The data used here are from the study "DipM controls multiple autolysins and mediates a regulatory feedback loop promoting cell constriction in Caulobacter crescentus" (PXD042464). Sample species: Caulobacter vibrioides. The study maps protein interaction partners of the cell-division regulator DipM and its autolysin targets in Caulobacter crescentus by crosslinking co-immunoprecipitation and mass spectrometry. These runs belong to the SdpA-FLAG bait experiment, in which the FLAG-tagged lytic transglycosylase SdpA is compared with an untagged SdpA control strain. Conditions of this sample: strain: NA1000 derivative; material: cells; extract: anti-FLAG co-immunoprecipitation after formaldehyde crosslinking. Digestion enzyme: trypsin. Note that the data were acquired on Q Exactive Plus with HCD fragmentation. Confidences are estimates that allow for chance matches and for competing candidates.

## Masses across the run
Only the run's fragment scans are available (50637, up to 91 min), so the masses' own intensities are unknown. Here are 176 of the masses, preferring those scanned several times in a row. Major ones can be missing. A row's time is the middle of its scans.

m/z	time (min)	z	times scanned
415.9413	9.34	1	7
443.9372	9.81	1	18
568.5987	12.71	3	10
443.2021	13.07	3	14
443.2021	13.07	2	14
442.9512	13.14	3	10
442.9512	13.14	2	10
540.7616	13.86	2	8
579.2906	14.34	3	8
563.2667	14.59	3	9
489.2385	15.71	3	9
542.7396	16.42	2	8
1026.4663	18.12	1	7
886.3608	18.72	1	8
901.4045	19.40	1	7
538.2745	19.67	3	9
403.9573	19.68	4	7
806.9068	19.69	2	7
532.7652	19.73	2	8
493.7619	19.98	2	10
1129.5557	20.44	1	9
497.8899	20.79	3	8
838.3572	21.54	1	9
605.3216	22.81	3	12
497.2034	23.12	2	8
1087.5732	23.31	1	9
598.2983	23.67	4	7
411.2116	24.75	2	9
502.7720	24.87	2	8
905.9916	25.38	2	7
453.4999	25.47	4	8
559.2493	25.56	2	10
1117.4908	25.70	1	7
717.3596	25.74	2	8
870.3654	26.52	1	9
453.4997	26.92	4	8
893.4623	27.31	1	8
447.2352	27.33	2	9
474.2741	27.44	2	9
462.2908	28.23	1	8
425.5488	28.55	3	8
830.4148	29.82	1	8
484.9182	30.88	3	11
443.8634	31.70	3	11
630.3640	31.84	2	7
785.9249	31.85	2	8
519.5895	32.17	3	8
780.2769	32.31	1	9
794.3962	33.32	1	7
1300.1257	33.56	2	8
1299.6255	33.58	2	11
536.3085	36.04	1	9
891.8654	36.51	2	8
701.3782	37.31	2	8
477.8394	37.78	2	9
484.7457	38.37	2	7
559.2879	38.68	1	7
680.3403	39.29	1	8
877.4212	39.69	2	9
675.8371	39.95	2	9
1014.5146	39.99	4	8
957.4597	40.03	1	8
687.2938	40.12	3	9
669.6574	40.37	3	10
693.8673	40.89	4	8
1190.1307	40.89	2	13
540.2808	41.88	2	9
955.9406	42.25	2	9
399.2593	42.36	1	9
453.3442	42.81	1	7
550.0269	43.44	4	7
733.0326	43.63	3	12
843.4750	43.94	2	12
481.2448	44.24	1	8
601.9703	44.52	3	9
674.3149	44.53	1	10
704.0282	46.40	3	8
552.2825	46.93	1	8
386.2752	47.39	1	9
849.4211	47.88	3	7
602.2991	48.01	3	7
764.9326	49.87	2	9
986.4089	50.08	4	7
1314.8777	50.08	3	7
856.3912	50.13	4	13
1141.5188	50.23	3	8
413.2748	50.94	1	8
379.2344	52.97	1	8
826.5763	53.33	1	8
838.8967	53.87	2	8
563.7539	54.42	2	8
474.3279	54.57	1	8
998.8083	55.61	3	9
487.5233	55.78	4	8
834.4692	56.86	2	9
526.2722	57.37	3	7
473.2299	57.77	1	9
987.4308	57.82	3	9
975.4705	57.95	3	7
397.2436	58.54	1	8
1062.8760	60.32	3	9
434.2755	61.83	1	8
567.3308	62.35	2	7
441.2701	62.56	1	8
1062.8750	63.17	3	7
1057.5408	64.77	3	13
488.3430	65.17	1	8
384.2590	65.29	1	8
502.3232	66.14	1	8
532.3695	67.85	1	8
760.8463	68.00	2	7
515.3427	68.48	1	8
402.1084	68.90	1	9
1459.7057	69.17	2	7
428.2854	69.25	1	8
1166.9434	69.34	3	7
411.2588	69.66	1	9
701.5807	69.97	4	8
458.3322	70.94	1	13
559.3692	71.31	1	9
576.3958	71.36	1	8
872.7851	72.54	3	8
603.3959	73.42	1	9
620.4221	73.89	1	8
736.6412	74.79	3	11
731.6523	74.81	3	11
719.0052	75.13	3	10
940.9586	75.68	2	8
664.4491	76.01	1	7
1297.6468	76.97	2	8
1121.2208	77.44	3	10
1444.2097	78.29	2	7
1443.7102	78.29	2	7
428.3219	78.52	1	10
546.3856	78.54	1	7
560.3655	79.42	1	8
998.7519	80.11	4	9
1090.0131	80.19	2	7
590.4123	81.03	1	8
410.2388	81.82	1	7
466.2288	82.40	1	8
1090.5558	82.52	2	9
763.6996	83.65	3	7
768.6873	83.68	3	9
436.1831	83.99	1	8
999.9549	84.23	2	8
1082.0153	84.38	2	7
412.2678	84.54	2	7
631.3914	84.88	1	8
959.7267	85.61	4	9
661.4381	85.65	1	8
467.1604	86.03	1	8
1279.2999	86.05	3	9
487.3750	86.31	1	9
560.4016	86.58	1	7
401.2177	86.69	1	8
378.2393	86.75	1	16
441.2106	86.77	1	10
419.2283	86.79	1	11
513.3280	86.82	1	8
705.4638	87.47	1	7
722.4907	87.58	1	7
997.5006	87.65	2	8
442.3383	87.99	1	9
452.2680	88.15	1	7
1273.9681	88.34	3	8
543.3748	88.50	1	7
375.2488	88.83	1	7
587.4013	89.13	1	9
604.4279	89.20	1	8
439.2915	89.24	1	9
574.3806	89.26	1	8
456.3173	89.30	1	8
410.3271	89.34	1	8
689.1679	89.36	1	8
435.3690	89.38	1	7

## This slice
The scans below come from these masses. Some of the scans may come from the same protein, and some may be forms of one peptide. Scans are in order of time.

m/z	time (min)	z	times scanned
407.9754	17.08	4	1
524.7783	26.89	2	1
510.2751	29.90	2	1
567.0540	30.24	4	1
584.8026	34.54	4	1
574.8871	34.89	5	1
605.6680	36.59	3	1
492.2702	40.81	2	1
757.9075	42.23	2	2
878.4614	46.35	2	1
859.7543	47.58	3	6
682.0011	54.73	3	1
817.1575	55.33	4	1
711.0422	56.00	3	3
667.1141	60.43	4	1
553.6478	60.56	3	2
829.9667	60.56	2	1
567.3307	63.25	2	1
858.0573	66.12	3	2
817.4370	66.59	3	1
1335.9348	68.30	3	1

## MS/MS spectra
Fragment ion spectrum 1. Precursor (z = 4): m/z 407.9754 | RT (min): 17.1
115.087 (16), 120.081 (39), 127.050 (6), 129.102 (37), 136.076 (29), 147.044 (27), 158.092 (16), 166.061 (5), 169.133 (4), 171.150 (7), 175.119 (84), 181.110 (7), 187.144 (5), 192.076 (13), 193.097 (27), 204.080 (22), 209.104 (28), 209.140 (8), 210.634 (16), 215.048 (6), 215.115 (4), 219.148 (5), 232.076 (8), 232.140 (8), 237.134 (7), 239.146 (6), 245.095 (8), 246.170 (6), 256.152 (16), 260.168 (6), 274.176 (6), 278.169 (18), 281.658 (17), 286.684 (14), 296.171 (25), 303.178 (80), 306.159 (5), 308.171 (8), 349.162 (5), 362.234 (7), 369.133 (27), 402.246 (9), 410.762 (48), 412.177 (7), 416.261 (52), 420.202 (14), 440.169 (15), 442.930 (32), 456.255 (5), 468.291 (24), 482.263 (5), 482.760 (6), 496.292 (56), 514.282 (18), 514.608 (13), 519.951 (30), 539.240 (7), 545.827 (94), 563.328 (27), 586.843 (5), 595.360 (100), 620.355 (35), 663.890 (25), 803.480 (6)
Assigned peaks: 595.360 y11^2; 545.827 y10^2; 175.119 y1; 496.292 y9^2; 410.762 y7^2; 442.930 y12^3; 519.951 y14^3; 209.104 internal AH; 369.133 internal C(+57.02)AH; 663.890 y12^2; 468.291 y4; 204.080 a2; 158.092 y1-NH3; 440.169 b4; 402.246 y7-NH3^2; 209.140 internal HV-CO; 232.076 b2; 308.171 internal AHV; 539.240 b5; 237.134 internal HV; 412.177 a4; 362.234 y6^2; 181.110 internal AH-CO; 274.176 y7^3; 803.480 y7-NH3; 586.843 y11-NH3^2
Rank 1: AC(+57.02)AHVVGNPVRPPVR, very strong

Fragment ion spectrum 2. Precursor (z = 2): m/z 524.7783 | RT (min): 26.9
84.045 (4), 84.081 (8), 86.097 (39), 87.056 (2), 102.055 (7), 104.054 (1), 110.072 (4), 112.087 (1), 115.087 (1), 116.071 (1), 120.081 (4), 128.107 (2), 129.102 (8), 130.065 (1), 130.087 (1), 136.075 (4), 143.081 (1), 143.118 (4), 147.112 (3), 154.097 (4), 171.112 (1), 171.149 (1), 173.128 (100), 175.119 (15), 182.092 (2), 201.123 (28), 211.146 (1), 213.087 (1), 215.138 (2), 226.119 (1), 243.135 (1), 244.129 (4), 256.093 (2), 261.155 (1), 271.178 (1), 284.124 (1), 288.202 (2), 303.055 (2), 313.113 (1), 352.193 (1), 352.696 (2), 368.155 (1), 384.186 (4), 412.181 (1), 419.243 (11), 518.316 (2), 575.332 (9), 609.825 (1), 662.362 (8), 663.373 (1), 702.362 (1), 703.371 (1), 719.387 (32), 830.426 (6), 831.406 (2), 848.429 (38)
Assigned peaks: 173.128 a2; 86.097 immonium L/I; 848.429 y8; 719.387 y7; 201.123 b2; 175.119 y1; 419.243 y3; 575.332 y5; 662.362 y6; 102.055 immonium E; 830.426 y8-H2O; 84.045 immonium E-H2O; 244.129 internal SGV; 288.202 y2; 215.138 internal LE-CO; 831.406 y8-NH3; 518.316 y4; 104.054 immonium M; 243.135 internal LE; 702.362 y7-NH3; 112.087 immonium R-NH3; 271.178 y2-NH3; 226.119 internal SGV-H2O
Rank 1: SLEGSGVMIR, very strong

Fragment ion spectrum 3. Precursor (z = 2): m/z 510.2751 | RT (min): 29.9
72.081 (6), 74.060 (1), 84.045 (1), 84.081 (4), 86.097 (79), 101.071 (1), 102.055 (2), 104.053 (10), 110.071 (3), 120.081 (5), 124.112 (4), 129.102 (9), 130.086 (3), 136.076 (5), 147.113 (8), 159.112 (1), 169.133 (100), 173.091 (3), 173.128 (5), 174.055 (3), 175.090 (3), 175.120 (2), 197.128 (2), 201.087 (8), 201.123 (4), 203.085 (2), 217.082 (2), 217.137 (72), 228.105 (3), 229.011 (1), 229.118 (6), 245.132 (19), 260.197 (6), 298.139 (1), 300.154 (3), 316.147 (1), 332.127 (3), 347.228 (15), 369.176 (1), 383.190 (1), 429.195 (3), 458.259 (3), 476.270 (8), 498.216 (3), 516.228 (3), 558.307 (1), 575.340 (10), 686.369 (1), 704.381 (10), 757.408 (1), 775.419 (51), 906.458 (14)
Assigned peaks: 86.097 immonium L/I; 217.137 a2; 775.419 y7; 245.132 b2; 347.228 y3; 906.458 y8; 104.053 immonium M; 704.381 y6; 575.340 y5; 129.102 y1-H2O; 201.087 internal AE; 476.270 y4; 147.113 y1; 72.081 immonium V; 260.197 y2; 229.118 internal EV; 173.128 internal SL-CO; 84.081 immonium K-NH3; 201.123 internal SL; 300.154 internal AEV; 429.195 internal AEVE; 332.127 internal MAE; 175.090 internal MA-CO; 173.091 internal AE-CO; 130.086 y1-NH3; 458.259 y4-H2O; 102.055 immonium E; 203.085 internal MA; 217.082 internal ES; 686.369 y6-H2O; 84.045 immonium E-H2O; 757.408 y7-H2O
Rank 1: LMAEVESLK, very strong

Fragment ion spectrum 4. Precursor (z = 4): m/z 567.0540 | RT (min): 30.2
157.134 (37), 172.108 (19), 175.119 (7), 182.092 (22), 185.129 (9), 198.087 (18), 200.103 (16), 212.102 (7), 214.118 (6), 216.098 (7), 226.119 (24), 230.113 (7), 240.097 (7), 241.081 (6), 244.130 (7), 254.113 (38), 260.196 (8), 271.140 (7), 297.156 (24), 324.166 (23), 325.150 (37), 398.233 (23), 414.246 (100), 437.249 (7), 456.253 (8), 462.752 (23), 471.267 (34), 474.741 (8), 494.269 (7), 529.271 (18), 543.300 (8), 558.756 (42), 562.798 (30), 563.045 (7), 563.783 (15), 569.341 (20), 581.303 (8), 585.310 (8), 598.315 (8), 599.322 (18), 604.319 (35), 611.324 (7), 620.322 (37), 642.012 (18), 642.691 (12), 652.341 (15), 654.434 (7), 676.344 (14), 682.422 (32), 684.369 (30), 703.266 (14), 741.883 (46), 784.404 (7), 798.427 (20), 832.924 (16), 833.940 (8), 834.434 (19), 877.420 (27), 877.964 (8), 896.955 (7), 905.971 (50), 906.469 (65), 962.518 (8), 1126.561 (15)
Assigned peaks: 906.469 y16^2 isotope; 905.971 y16^2; 741.883 y12^2; 254.113 b3-NH3; 620.322 y10^2; 157.134 internal AI-CO; 325.150 b4-NH3; 604.319 y16^3; 684.369 y11^2; 562.798 prec-NH3^4; 398.233 y6^2; 462.752 y7^2; 324.166 b4-H2O; 182.092 b2-H2O; 798.427 y13^2; 172.108 a2; 599.322 b7; 642.012 y17^3; 198.087 internal GSA-H2O; 200.103 b2; 1126.561 y9; 563.783 y9^2; 652.341 b8-H2O; 185.129 internal AI; 581.303 b7-H2O; 962.518 y17^2; 833.940 y14^2; 585.310 y15^3; 260.196 y2; 216.098 internal GSA; 494.269 b6-H2O; 437.249 b5-H2O; 896.955 y16-H2O^2; 244.130 internal DK; 611.324 y10-H2O^2; 563.045 prec-NH3^4 isotope; 271.140 b3; 214.118 internal AAA
Rank 1: QAAAIGSALDKLSDEHRNQLK, very strong
Probable second peptide in the scan: QESNFDPAAR [z=2] - 175.119 y1; 414.246 y4; 529.271 y5; 676.344 y6; 877.420 y8

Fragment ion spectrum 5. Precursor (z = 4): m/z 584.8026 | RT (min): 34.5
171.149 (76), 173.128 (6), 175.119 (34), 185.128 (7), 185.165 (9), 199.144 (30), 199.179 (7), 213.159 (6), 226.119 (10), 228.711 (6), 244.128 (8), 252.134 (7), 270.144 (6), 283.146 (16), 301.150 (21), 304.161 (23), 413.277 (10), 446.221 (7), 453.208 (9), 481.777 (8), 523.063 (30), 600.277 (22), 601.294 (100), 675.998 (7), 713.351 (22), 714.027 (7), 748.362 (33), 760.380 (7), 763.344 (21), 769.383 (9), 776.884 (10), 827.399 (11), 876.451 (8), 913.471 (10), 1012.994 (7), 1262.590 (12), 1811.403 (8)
Assigned peaks: 601.294 y5; 171.149 a2; 175.119 y1; 748.362 y6; 199.144 b2; 304.161 y2; 713.351 y19^3; 301.150 y5^2; 185.165 internal VL-CO; 244.128 internal DK; 876.451 y7; 1012.994 y18^2; 185.128 internal LA; 213.159 internal VL
Rank 1: VVLATDDRGALYADKFPAEER, strong

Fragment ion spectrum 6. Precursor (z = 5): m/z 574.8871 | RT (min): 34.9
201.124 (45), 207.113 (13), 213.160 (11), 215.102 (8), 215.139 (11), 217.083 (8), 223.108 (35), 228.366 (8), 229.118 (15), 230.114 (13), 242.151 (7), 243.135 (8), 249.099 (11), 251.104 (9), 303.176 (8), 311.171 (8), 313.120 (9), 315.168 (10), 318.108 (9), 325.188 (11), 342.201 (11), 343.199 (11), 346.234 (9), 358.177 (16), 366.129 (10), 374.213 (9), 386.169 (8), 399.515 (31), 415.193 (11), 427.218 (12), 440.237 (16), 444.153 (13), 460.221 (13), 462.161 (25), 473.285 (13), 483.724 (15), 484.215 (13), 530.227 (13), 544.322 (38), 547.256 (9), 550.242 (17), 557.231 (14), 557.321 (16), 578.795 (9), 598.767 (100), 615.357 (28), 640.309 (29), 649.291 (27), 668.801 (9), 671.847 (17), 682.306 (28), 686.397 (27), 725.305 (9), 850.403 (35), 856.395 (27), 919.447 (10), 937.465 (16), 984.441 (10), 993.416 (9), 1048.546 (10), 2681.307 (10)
Assigned peaks: 598.767 y10^2; 399.515 y10^3; 640.309 y5; 856.395 y7; 649.291 y11^2; 550.242 y9^2; 671.847 b11-NH3^2; 440.237 y3; 483.724 y8-H2O^2; 484.215 y8-NH3^2; 342.201 internal VEL; 249.099 b2-NH3; 984.441 y8; 578.795 b9-NH3^2; 311.171 b7^3; 303.176 y2
Rank 1: QHQFYKVELVSITTPDQSEAEHQR, strong
Probable second peptide in the scan: SYDMVEDAQAAAVQAR [z=3] - 251.104 b2; 366.129 b3; 374.213 y3; 473.285 y4; 544.322 y5; 615.357 y6; 686.397 y7

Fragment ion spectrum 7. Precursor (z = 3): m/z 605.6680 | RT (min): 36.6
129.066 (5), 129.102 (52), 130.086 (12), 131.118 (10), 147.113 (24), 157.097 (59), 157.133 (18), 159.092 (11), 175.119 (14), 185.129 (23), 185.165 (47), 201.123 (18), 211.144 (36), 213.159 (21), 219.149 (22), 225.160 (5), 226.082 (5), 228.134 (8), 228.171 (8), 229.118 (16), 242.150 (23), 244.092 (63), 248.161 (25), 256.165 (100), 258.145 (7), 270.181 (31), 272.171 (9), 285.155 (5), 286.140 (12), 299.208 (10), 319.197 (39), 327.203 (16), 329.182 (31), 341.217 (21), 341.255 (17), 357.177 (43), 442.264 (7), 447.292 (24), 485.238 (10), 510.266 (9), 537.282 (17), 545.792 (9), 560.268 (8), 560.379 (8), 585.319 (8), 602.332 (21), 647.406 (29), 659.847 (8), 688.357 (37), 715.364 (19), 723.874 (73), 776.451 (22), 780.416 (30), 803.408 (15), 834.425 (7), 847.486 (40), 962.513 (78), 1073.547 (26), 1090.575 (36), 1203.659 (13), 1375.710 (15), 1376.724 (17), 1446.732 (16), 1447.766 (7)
Assigned peaks: 256.165 b3; 962.513 y9; 723.874 y14^2; 244.092 internal QD; 157.097 b2; 129.102 a2; 185.165 internal VI-CO; 357.177 internal DLQ; 847.486 y8; 319.197 y3; 688.357 y13^2; 1090.575 y10; 270.181 internal GVI; 780.416 y15^2; 647.406 y6; 1073.547 y10-NH3; 248.161 y2; 447.292 y4; 147.113 y1; 242.150 internal LQ; 185.129 internal IA; 776.451 y7; 341.217 internal GVIA; 213.159 internal VI; 602.332 y11^2; 715.364 y14-NH3^2; 157.133 internal IA-CO; 201.123 internal SL; 1376.724 y13 isotope; 537.282 y10-NH3^2; 229.118 internal DL; 1446.732 y14; 1375.710 y13; 1203.659 y11; 130.086 y1-NH3; 286.140 internal GDL; 545.792 y10^2; 560.379 y5; 659.847 y12^2; 228.171 a3; 129.066 internal AG
Rank 1: VGVIAGDLQDAESLKATK, very strong

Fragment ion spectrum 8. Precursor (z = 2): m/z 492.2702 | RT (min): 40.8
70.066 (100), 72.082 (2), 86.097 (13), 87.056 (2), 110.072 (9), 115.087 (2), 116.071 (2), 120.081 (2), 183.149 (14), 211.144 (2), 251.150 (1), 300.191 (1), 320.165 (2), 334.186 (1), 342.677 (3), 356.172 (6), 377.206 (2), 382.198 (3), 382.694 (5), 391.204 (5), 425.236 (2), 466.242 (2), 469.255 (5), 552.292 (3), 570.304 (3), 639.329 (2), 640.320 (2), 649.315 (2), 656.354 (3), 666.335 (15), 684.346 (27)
Assigned peaks: 70.066 immonium P; 684.346 b6; 666.335 b6-H2O; 183.149 internal PI-CO; 86.097 immonium L/I; 110.072 immonium H; 356.172 b3; 391.204 b7^2; 469.255 b4; 382.694 b7-NH3^2; 552.292 b5-H2O; 382.198 b7-H2O^2; 342.677 b6^2; 570.304 b5; 656.354 a6; 466.242 internal HLTN; 120.081 immonium F; 211.144 internal PI; 87.056 immonium N; 251.150 internal HL; 300.191 y3
Rank 1: AFHLTNPIA, very strong

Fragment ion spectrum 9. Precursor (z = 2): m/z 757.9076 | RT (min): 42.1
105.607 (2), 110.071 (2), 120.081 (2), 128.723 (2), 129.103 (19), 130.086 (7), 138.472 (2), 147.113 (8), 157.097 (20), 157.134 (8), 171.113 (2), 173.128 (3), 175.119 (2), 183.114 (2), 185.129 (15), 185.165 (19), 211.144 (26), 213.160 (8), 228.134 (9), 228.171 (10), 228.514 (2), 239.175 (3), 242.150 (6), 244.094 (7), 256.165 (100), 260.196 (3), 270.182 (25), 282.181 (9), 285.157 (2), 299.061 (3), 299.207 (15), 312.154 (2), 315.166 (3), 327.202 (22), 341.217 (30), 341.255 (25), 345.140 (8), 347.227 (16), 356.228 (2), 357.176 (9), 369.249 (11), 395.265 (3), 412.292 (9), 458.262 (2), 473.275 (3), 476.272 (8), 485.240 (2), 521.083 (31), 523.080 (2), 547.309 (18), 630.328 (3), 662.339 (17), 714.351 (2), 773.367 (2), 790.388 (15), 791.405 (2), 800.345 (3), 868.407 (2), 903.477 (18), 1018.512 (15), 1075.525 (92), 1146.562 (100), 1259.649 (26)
Compared with scan 7, the neutral mass is about 300.18 Da lighter. Shared peaks include that scan's b2, b3 and y1. Moved by the same mass: that scan's y5 to 260.196 (y2 here), y6 to 347.227 (y3 here), y7 to 476.272 (y4 here), y8 to 547.309 (y5 here), y9 to 662.339 (y6 here).
Assigned peaks: 1146.562 y11; 256.165 b3; 1075.525 y10; 341.217 internal GVIA; 1259.649 y12; 341.255 a4; 270.182 internal GVI; 157.097 b2; 129.103 a2; 185.165 internal VI-CO; 903.477 y8; 547.309 y5; 662.339 y6; 347.227 y3; 185.129 internal IA; 790.388 y7; 1018.512 y9; 369.249 b4; 228.171 a3; 357.176 internal DLQ; 157.134 internal IA-CO; 213.160 internal VI; 476.272 y4; 147.113 y1; 130.086 y1-NH3; 244.094 internal QD; 242.150 internal LQ; 260.196 y2; 630.328 y12^2; 773.367 y7-NH3; 458.262 y4-H2O
Rank 1: VGVIAGDLQDAESLK, very strong

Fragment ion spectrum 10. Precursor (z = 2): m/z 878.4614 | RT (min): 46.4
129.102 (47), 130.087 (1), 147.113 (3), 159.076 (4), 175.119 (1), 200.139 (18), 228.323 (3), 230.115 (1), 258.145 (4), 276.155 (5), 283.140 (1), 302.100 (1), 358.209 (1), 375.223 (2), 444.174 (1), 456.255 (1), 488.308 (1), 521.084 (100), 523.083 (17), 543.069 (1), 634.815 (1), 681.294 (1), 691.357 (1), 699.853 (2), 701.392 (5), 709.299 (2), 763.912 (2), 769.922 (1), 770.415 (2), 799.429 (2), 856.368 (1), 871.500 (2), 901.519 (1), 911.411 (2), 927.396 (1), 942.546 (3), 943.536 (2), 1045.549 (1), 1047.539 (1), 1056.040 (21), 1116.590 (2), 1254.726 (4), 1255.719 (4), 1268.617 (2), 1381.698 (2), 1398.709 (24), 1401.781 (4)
Assigned peaks: 129.102 y1-H2O; 1398.709 y13; 276.155 y2; 258.145 y2-H2O; 159.076 b2; 147.113 y1; 1268.617 b13; 1116.590 y10; 763.912 y14^2; 770.415 y7-NH3; 375.223 y3; 699.853 y13^2; 1381.698 b14; 799.429 y15^2; 634.815 b13^2; 130.087 y1-NH3; 1045.549 y9; 283.140 internal PNA; 230.115 b3; 691.357 b14^2; 488.308 y4; 358.209 b4
Rank 1: SAAKPNAAEELADLVEK, very strong

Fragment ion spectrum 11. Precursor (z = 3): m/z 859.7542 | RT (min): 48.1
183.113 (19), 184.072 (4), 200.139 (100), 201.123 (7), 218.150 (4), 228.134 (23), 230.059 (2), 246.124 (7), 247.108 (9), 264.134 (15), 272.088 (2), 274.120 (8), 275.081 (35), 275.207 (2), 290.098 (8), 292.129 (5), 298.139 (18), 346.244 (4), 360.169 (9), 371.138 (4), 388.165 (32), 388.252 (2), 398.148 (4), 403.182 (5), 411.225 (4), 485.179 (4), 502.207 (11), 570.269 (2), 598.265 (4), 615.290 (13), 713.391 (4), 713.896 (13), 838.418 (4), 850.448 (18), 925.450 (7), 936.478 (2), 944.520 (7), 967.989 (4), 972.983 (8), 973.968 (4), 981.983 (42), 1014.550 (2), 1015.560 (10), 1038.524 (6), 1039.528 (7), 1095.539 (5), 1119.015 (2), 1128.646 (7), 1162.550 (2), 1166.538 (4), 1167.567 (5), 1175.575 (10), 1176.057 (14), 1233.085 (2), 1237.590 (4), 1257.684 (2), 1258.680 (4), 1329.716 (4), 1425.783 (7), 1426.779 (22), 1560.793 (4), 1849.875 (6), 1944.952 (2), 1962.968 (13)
Assigned peaks: none made
Rank 1: unidentified

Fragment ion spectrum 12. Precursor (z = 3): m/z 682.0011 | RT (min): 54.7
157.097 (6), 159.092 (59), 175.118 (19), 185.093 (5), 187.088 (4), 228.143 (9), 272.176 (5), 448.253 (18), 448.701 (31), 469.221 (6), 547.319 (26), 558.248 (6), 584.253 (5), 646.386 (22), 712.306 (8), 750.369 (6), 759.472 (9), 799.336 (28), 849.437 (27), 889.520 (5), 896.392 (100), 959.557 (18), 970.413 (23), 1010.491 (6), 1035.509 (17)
Assigned peaks: 896.392 y7; 159.092 immonium W; 448.701 y7^2; 799.336 y6; 849.437 b7; 175.118 y1; 1035.509 b8; 712.306 y5; 469.221 y3; 157.097 internal PS-CO; 750.369 b6; 584.253 y4; 185.093 internal PS
Rank 1: KTYDLEVWLPSQDMYR, very strong

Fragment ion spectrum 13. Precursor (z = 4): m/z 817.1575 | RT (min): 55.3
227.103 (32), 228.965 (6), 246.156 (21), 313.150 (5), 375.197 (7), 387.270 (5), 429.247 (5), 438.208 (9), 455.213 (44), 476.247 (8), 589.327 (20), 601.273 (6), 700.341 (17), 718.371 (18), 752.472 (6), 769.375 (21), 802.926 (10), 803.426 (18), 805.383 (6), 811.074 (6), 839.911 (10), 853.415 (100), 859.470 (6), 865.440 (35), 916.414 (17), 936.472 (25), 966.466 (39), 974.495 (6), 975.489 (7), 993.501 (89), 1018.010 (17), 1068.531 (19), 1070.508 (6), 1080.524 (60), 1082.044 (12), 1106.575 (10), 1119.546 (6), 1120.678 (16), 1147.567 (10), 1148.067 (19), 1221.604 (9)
Assigned peaks: 853.415 b17^2; 993.501 y9; 1080.524 b21^2; 455.213 internal PELD; 966.466 b19^2; 865.440 y7; 227.103 internal PE; 936.472 y8; 769.375 b15^2; 246.156 y2; 589.327 y5; 718.371 y6; 916.414 b9; 700.341 b7; 1106.575 y10; 1221.604 y11; 438.208 b5; 476.247 y4; 975.489 y9-H2O; 375.197 y3; 601.273 b6
Rank 1: HGSGVYVTDAPRPEAPAPELDIGAFELTEAR, very strong

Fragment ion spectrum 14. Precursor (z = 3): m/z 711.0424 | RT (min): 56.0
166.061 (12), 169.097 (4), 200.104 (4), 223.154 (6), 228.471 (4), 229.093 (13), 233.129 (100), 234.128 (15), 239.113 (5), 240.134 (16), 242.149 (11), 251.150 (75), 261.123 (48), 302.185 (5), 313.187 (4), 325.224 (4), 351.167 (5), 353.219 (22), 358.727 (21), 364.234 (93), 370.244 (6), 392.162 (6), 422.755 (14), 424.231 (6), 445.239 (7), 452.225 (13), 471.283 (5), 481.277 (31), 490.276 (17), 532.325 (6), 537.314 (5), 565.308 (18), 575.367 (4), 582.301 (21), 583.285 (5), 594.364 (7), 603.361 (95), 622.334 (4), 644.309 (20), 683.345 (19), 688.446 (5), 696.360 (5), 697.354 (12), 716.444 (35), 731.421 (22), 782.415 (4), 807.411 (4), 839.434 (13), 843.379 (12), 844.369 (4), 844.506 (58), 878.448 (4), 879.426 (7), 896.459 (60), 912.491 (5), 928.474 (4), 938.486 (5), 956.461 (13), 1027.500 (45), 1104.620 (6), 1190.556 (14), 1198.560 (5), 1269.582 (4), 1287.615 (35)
Assigned peaks: 233.129 internal PY-CO; 603.361 b6; 364.234 b3; 251.150 b2; 896.459 y10; 844.506 b8; 261.123 internal PY; 1027.500 y11; 1287.615 y13; 716.444 b7; 481.277 internal PAALQ; 353.219 internal IPAA; 582.301 y6; 358.727 b7^2; 644.309 y13^2; 683.345 y7; 240.134 internal PAA; 422.755 b8^2; 1190.556 y12; 839.434 y9; 242.149 internal LQ; 445.239 y5; 879.426 y10-NH3; 1104.620 b10; 223.154 a2; 532.325 b5; 392.162 internal PYM; 688.446 a7; 471.283 b9^2; 239.113 internal TH; 302.185 b6^2; 878.448 y10-H2O; 169.097 internal PA; 782.415 y8; 200.104 y2-H2O; 575.367 a6; 313.187 internal ALQ
Rank 1: IHIPAALQPYMGGVTHIGGQA, very strong

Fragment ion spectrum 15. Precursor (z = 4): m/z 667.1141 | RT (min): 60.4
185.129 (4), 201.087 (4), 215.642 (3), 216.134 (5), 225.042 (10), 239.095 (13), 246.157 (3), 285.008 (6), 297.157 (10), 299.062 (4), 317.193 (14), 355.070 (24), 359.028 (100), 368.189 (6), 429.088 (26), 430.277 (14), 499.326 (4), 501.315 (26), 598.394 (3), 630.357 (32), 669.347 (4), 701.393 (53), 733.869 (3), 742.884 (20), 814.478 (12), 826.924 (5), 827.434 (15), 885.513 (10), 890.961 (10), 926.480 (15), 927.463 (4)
Assigned peaks: 701.393 y7; 630.357 y6; 501.315 y5; 742.884 b16^2; 926.480 b20^2; 827.434 y16^2; 317.193 y3; 430.277 y4; 814.478 y8; 297.157 internal PAQ; 885.513 y9; 890.961 b19^2; 826.924 b18^2; 216.134 b2; 185.129 internal LA; 499.326 b5; 201.087 internal AE; 669.347 b15^2; 598.394 b6; 215.642 y4^2; 246.157 y2
Rank 1: SKLAVVAAGGTGGHMFPAQALAEALAAR, very strong

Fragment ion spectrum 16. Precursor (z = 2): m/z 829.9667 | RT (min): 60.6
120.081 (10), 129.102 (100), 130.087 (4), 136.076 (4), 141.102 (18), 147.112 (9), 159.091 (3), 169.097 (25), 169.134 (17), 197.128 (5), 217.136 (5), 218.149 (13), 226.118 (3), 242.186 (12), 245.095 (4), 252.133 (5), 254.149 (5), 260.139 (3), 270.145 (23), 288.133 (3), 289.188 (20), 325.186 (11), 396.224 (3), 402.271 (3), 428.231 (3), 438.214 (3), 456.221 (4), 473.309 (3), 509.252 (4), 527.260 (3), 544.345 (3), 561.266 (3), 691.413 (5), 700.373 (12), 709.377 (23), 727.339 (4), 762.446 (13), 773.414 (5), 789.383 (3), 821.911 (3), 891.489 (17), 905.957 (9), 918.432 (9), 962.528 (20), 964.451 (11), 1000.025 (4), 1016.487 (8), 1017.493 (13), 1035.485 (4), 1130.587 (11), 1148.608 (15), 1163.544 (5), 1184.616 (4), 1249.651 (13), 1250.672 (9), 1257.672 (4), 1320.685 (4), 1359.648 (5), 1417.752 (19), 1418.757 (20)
Assigned peaks: 129.102 y1-H2O; 270.145 internal PAT; 709.377 y14^2; 962.528 y10; 289.188 y3; 1418.757 y14 isotope; 1417.752 y14; 891.489 y9; 1148.608 y11; 1249.651 y12; 218.149 y2; 762.446 y8; 700.373 y14-H2O^2; 242.186 b2; 1130.587 y11-H2O; 120.081 immonium F; 147.112 y1; 691.413 y7; 252.133 internal PAT-H2O; 773.414 y15^2; 1320.685 y13; 456.221 internal PATW; 130.087 y1-NH3; 1257.672 b12; 402.271 y4; 159.091 immonium W; 527.260 internal PATWA; 544.345 y6; 473.309 y5
Rank 1: LKPATWAEAFAAIAAK, very strong
Probable second peptide in the scan: KAGEGGAAFEVLPVGAAPTMMDELK [z=3] - 789.383 b9; 918.432 b10; 964.451 y8; 1017.493 b11; 1035.485 y9; 1163.544 y11

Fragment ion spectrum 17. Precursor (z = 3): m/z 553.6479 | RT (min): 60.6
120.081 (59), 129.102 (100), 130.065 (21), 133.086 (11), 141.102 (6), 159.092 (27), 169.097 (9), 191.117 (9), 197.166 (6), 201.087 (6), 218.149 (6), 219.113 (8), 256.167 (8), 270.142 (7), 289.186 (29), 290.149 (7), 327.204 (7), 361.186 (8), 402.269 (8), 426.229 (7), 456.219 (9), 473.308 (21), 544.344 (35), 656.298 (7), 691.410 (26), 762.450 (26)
The same neutral mass as scan 16, in a different charge state and at about the same time. The peaks in common include that scan's y2, y3, y4, y5, y6, y7 and y8.
Assigned peaks: 129.102 y1-H2O; 120.081 immonium F; 544.344 y6; 289.186 y3; 159.092 immonium W; 691.410 y7; 762.450 y8; 473.308 y5; 169.097 internal PA; 191.117 internal AF-CO; 219.113 internal AF; 256.167 b5^2; 361.186 internal AFAA; 402.269 y4; 270.142 internal PAT; 327.204 internal AAIA; 656.298 internal PATWAE; 290.149 internal AFA; 201.087 internal AE; 141.102 internal PA-CO; 218.149 y2
Rank 1: LKPATWAEAFAAIAAK, very strong

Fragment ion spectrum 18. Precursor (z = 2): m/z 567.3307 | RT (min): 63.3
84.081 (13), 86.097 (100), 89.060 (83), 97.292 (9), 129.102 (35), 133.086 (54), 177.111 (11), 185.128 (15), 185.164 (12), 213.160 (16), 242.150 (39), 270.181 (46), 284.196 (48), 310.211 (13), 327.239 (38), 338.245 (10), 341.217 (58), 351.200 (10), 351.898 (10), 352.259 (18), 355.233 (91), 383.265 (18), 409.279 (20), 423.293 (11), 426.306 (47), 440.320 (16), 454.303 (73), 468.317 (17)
Assigned peaks: none made
Rank 1: unidentified

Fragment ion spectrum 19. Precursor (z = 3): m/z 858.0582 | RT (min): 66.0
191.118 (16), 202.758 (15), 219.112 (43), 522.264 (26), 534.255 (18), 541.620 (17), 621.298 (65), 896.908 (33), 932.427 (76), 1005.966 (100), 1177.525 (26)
Assigned peaks: 1005.966 y17^2; 932.427 y16^2; 621.298 y10^2; 219.112 b2; 896.908 y15^2; 522.264 y4; 1177.525 y20^2; 191.118 a2
Rank 1: FADDLFATTSFDLGRYDDEFAR, strong

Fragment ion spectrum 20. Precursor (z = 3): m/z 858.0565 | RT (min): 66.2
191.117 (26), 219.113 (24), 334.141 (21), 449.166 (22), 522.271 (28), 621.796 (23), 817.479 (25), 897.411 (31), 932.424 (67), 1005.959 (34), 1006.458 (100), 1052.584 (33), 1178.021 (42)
Same precursor as scan 19 and at about the same time. The peaks in common include that scan's b2, y4, y16^2 and y17^2.
Assigned peaks: 932.424 y16^2; 1005.959 y17^2; 522.271 y4; 191.117 a2; 219.113 b2; 449.166 b4; 334.141 b3
Rank 1: FADDLFATTSFDLGRYDDEFAR, strong

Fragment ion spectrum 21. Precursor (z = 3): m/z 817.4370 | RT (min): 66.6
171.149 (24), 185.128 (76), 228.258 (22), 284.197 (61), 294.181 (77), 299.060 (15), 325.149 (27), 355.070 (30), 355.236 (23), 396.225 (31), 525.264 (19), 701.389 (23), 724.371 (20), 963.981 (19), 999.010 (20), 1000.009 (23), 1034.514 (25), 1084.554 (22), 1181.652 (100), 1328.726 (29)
Assigned peaks: 1181.652 y12; 185.128 b2; 284.197 b3; 1328.726 y13; 1034.514 y22^2; 701.389 y7; 999.010 y21^2
Rank 1: LAVVAAGGTGGHMFPAQALAEALAAR, strong

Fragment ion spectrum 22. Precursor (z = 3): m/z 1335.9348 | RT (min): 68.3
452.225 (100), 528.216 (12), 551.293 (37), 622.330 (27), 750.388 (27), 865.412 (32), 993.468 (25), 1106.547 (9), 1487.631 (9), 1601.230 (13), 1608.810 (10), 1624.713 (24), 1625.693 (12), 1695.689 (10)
Assigned peaks: 452.225 y4; 551.293 y5; 865.412 y8; 750.388 y7; 622.330 y6; 993.468 y9; 1624.713 y15; 528.216 b5-H2O; 1608.810 b14; 1106.547 y10; 1487.631 y26^2
Rank 1: EGVMEFLLINHPLDC(+57.02)PIC(+57.02)DQGGEC(+57.02)DLQDQAVGYGR, strong

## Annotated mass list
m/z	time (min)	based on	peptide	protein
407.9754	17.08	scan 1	AC(+57.02)AHVVGNPVRPPVR	murG
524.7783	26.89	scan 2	SLEGSGVMIR	Outer membrane protein (A0A0H3C5D4)
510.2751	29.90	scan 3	LMAEVESLK	serS
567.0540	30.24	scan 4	QAAAIGSALDKLSDEHRNQLK	serS
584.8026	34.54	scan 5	VVLATDDRGALYADKFPAEER	murG
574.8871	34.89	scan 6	QHQFYKVELVSITTPDQSEAEHQR	serS
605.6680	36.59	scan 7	VGVIAGDLQDAESLKATK	nuoG
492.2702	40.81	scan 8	AFHLTNPIA	nuoG
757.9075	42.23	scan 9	VGVIAGDLQDAESLK	nuoG
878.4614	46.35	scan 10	SAAKPNAAEELADLVEK	murG
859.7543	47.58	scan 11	unknown	-
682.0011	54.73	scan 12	KTYDLEVWLPSQDMYR	serS
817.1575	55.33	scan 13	HGSGVYVTDAPRPEAPAPELDIGAFELTEAR	GntR-family transcriptional regulator (A0A0H3C702)
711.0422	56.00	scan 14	IHIPAALQPYMGGVTHIGGQA	serS
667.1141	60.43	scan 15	SKLAVVAAGGTGGHMFPAQALAEALAAR	murG
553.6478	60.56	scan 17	LKPATWAEAFAAIAAK	nuoG
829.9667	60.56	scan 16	LKPATWAEAFAAIAAK	nuoG
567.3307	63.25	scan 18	unknown	-
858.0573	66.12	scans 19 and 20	FADDLFATTSFDLGRYDDEFAR	serS
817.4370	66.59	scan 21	LAVVAAGGTGGHMFPAQALAEALAAR	murG
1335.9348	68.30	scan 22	EGVMEFLLINHPLDC(+57.02)PIC(+57.02)DQGGEC(+57.02)DLQDQAVGYGR	nuoG

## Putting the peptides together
- Scans 1, 5, 10, 15 and 21: 5 peptides of UDP-N-acetylglucosamine--N-acetylmuramyl-(pentapeptide) pyrophosphoryl-undecaprenol N-acetylglucosamine transferase (murG, B8H091). These scans cover residues 2-29, 33-53, 156-170 and 342-358 of its 361 residues.
- Scans 3, 4, 6, 12, 14, 19 and 20: 6 peptides of Serine--tRNA ligase (serS, B8GX53). These scans cover residues 73-81, 219-261, 333-356, 388-403 and 462-482 of its 482 residues.
- Scans 7, 8, 9, 16, 17 and 22: 5 peptides of NADH-quinone oxidoreductase (nuoG, A0A0H3C8S6). These scans cover residues 85-119, 284-299, 308-325 and 656-664 of its 686 residues.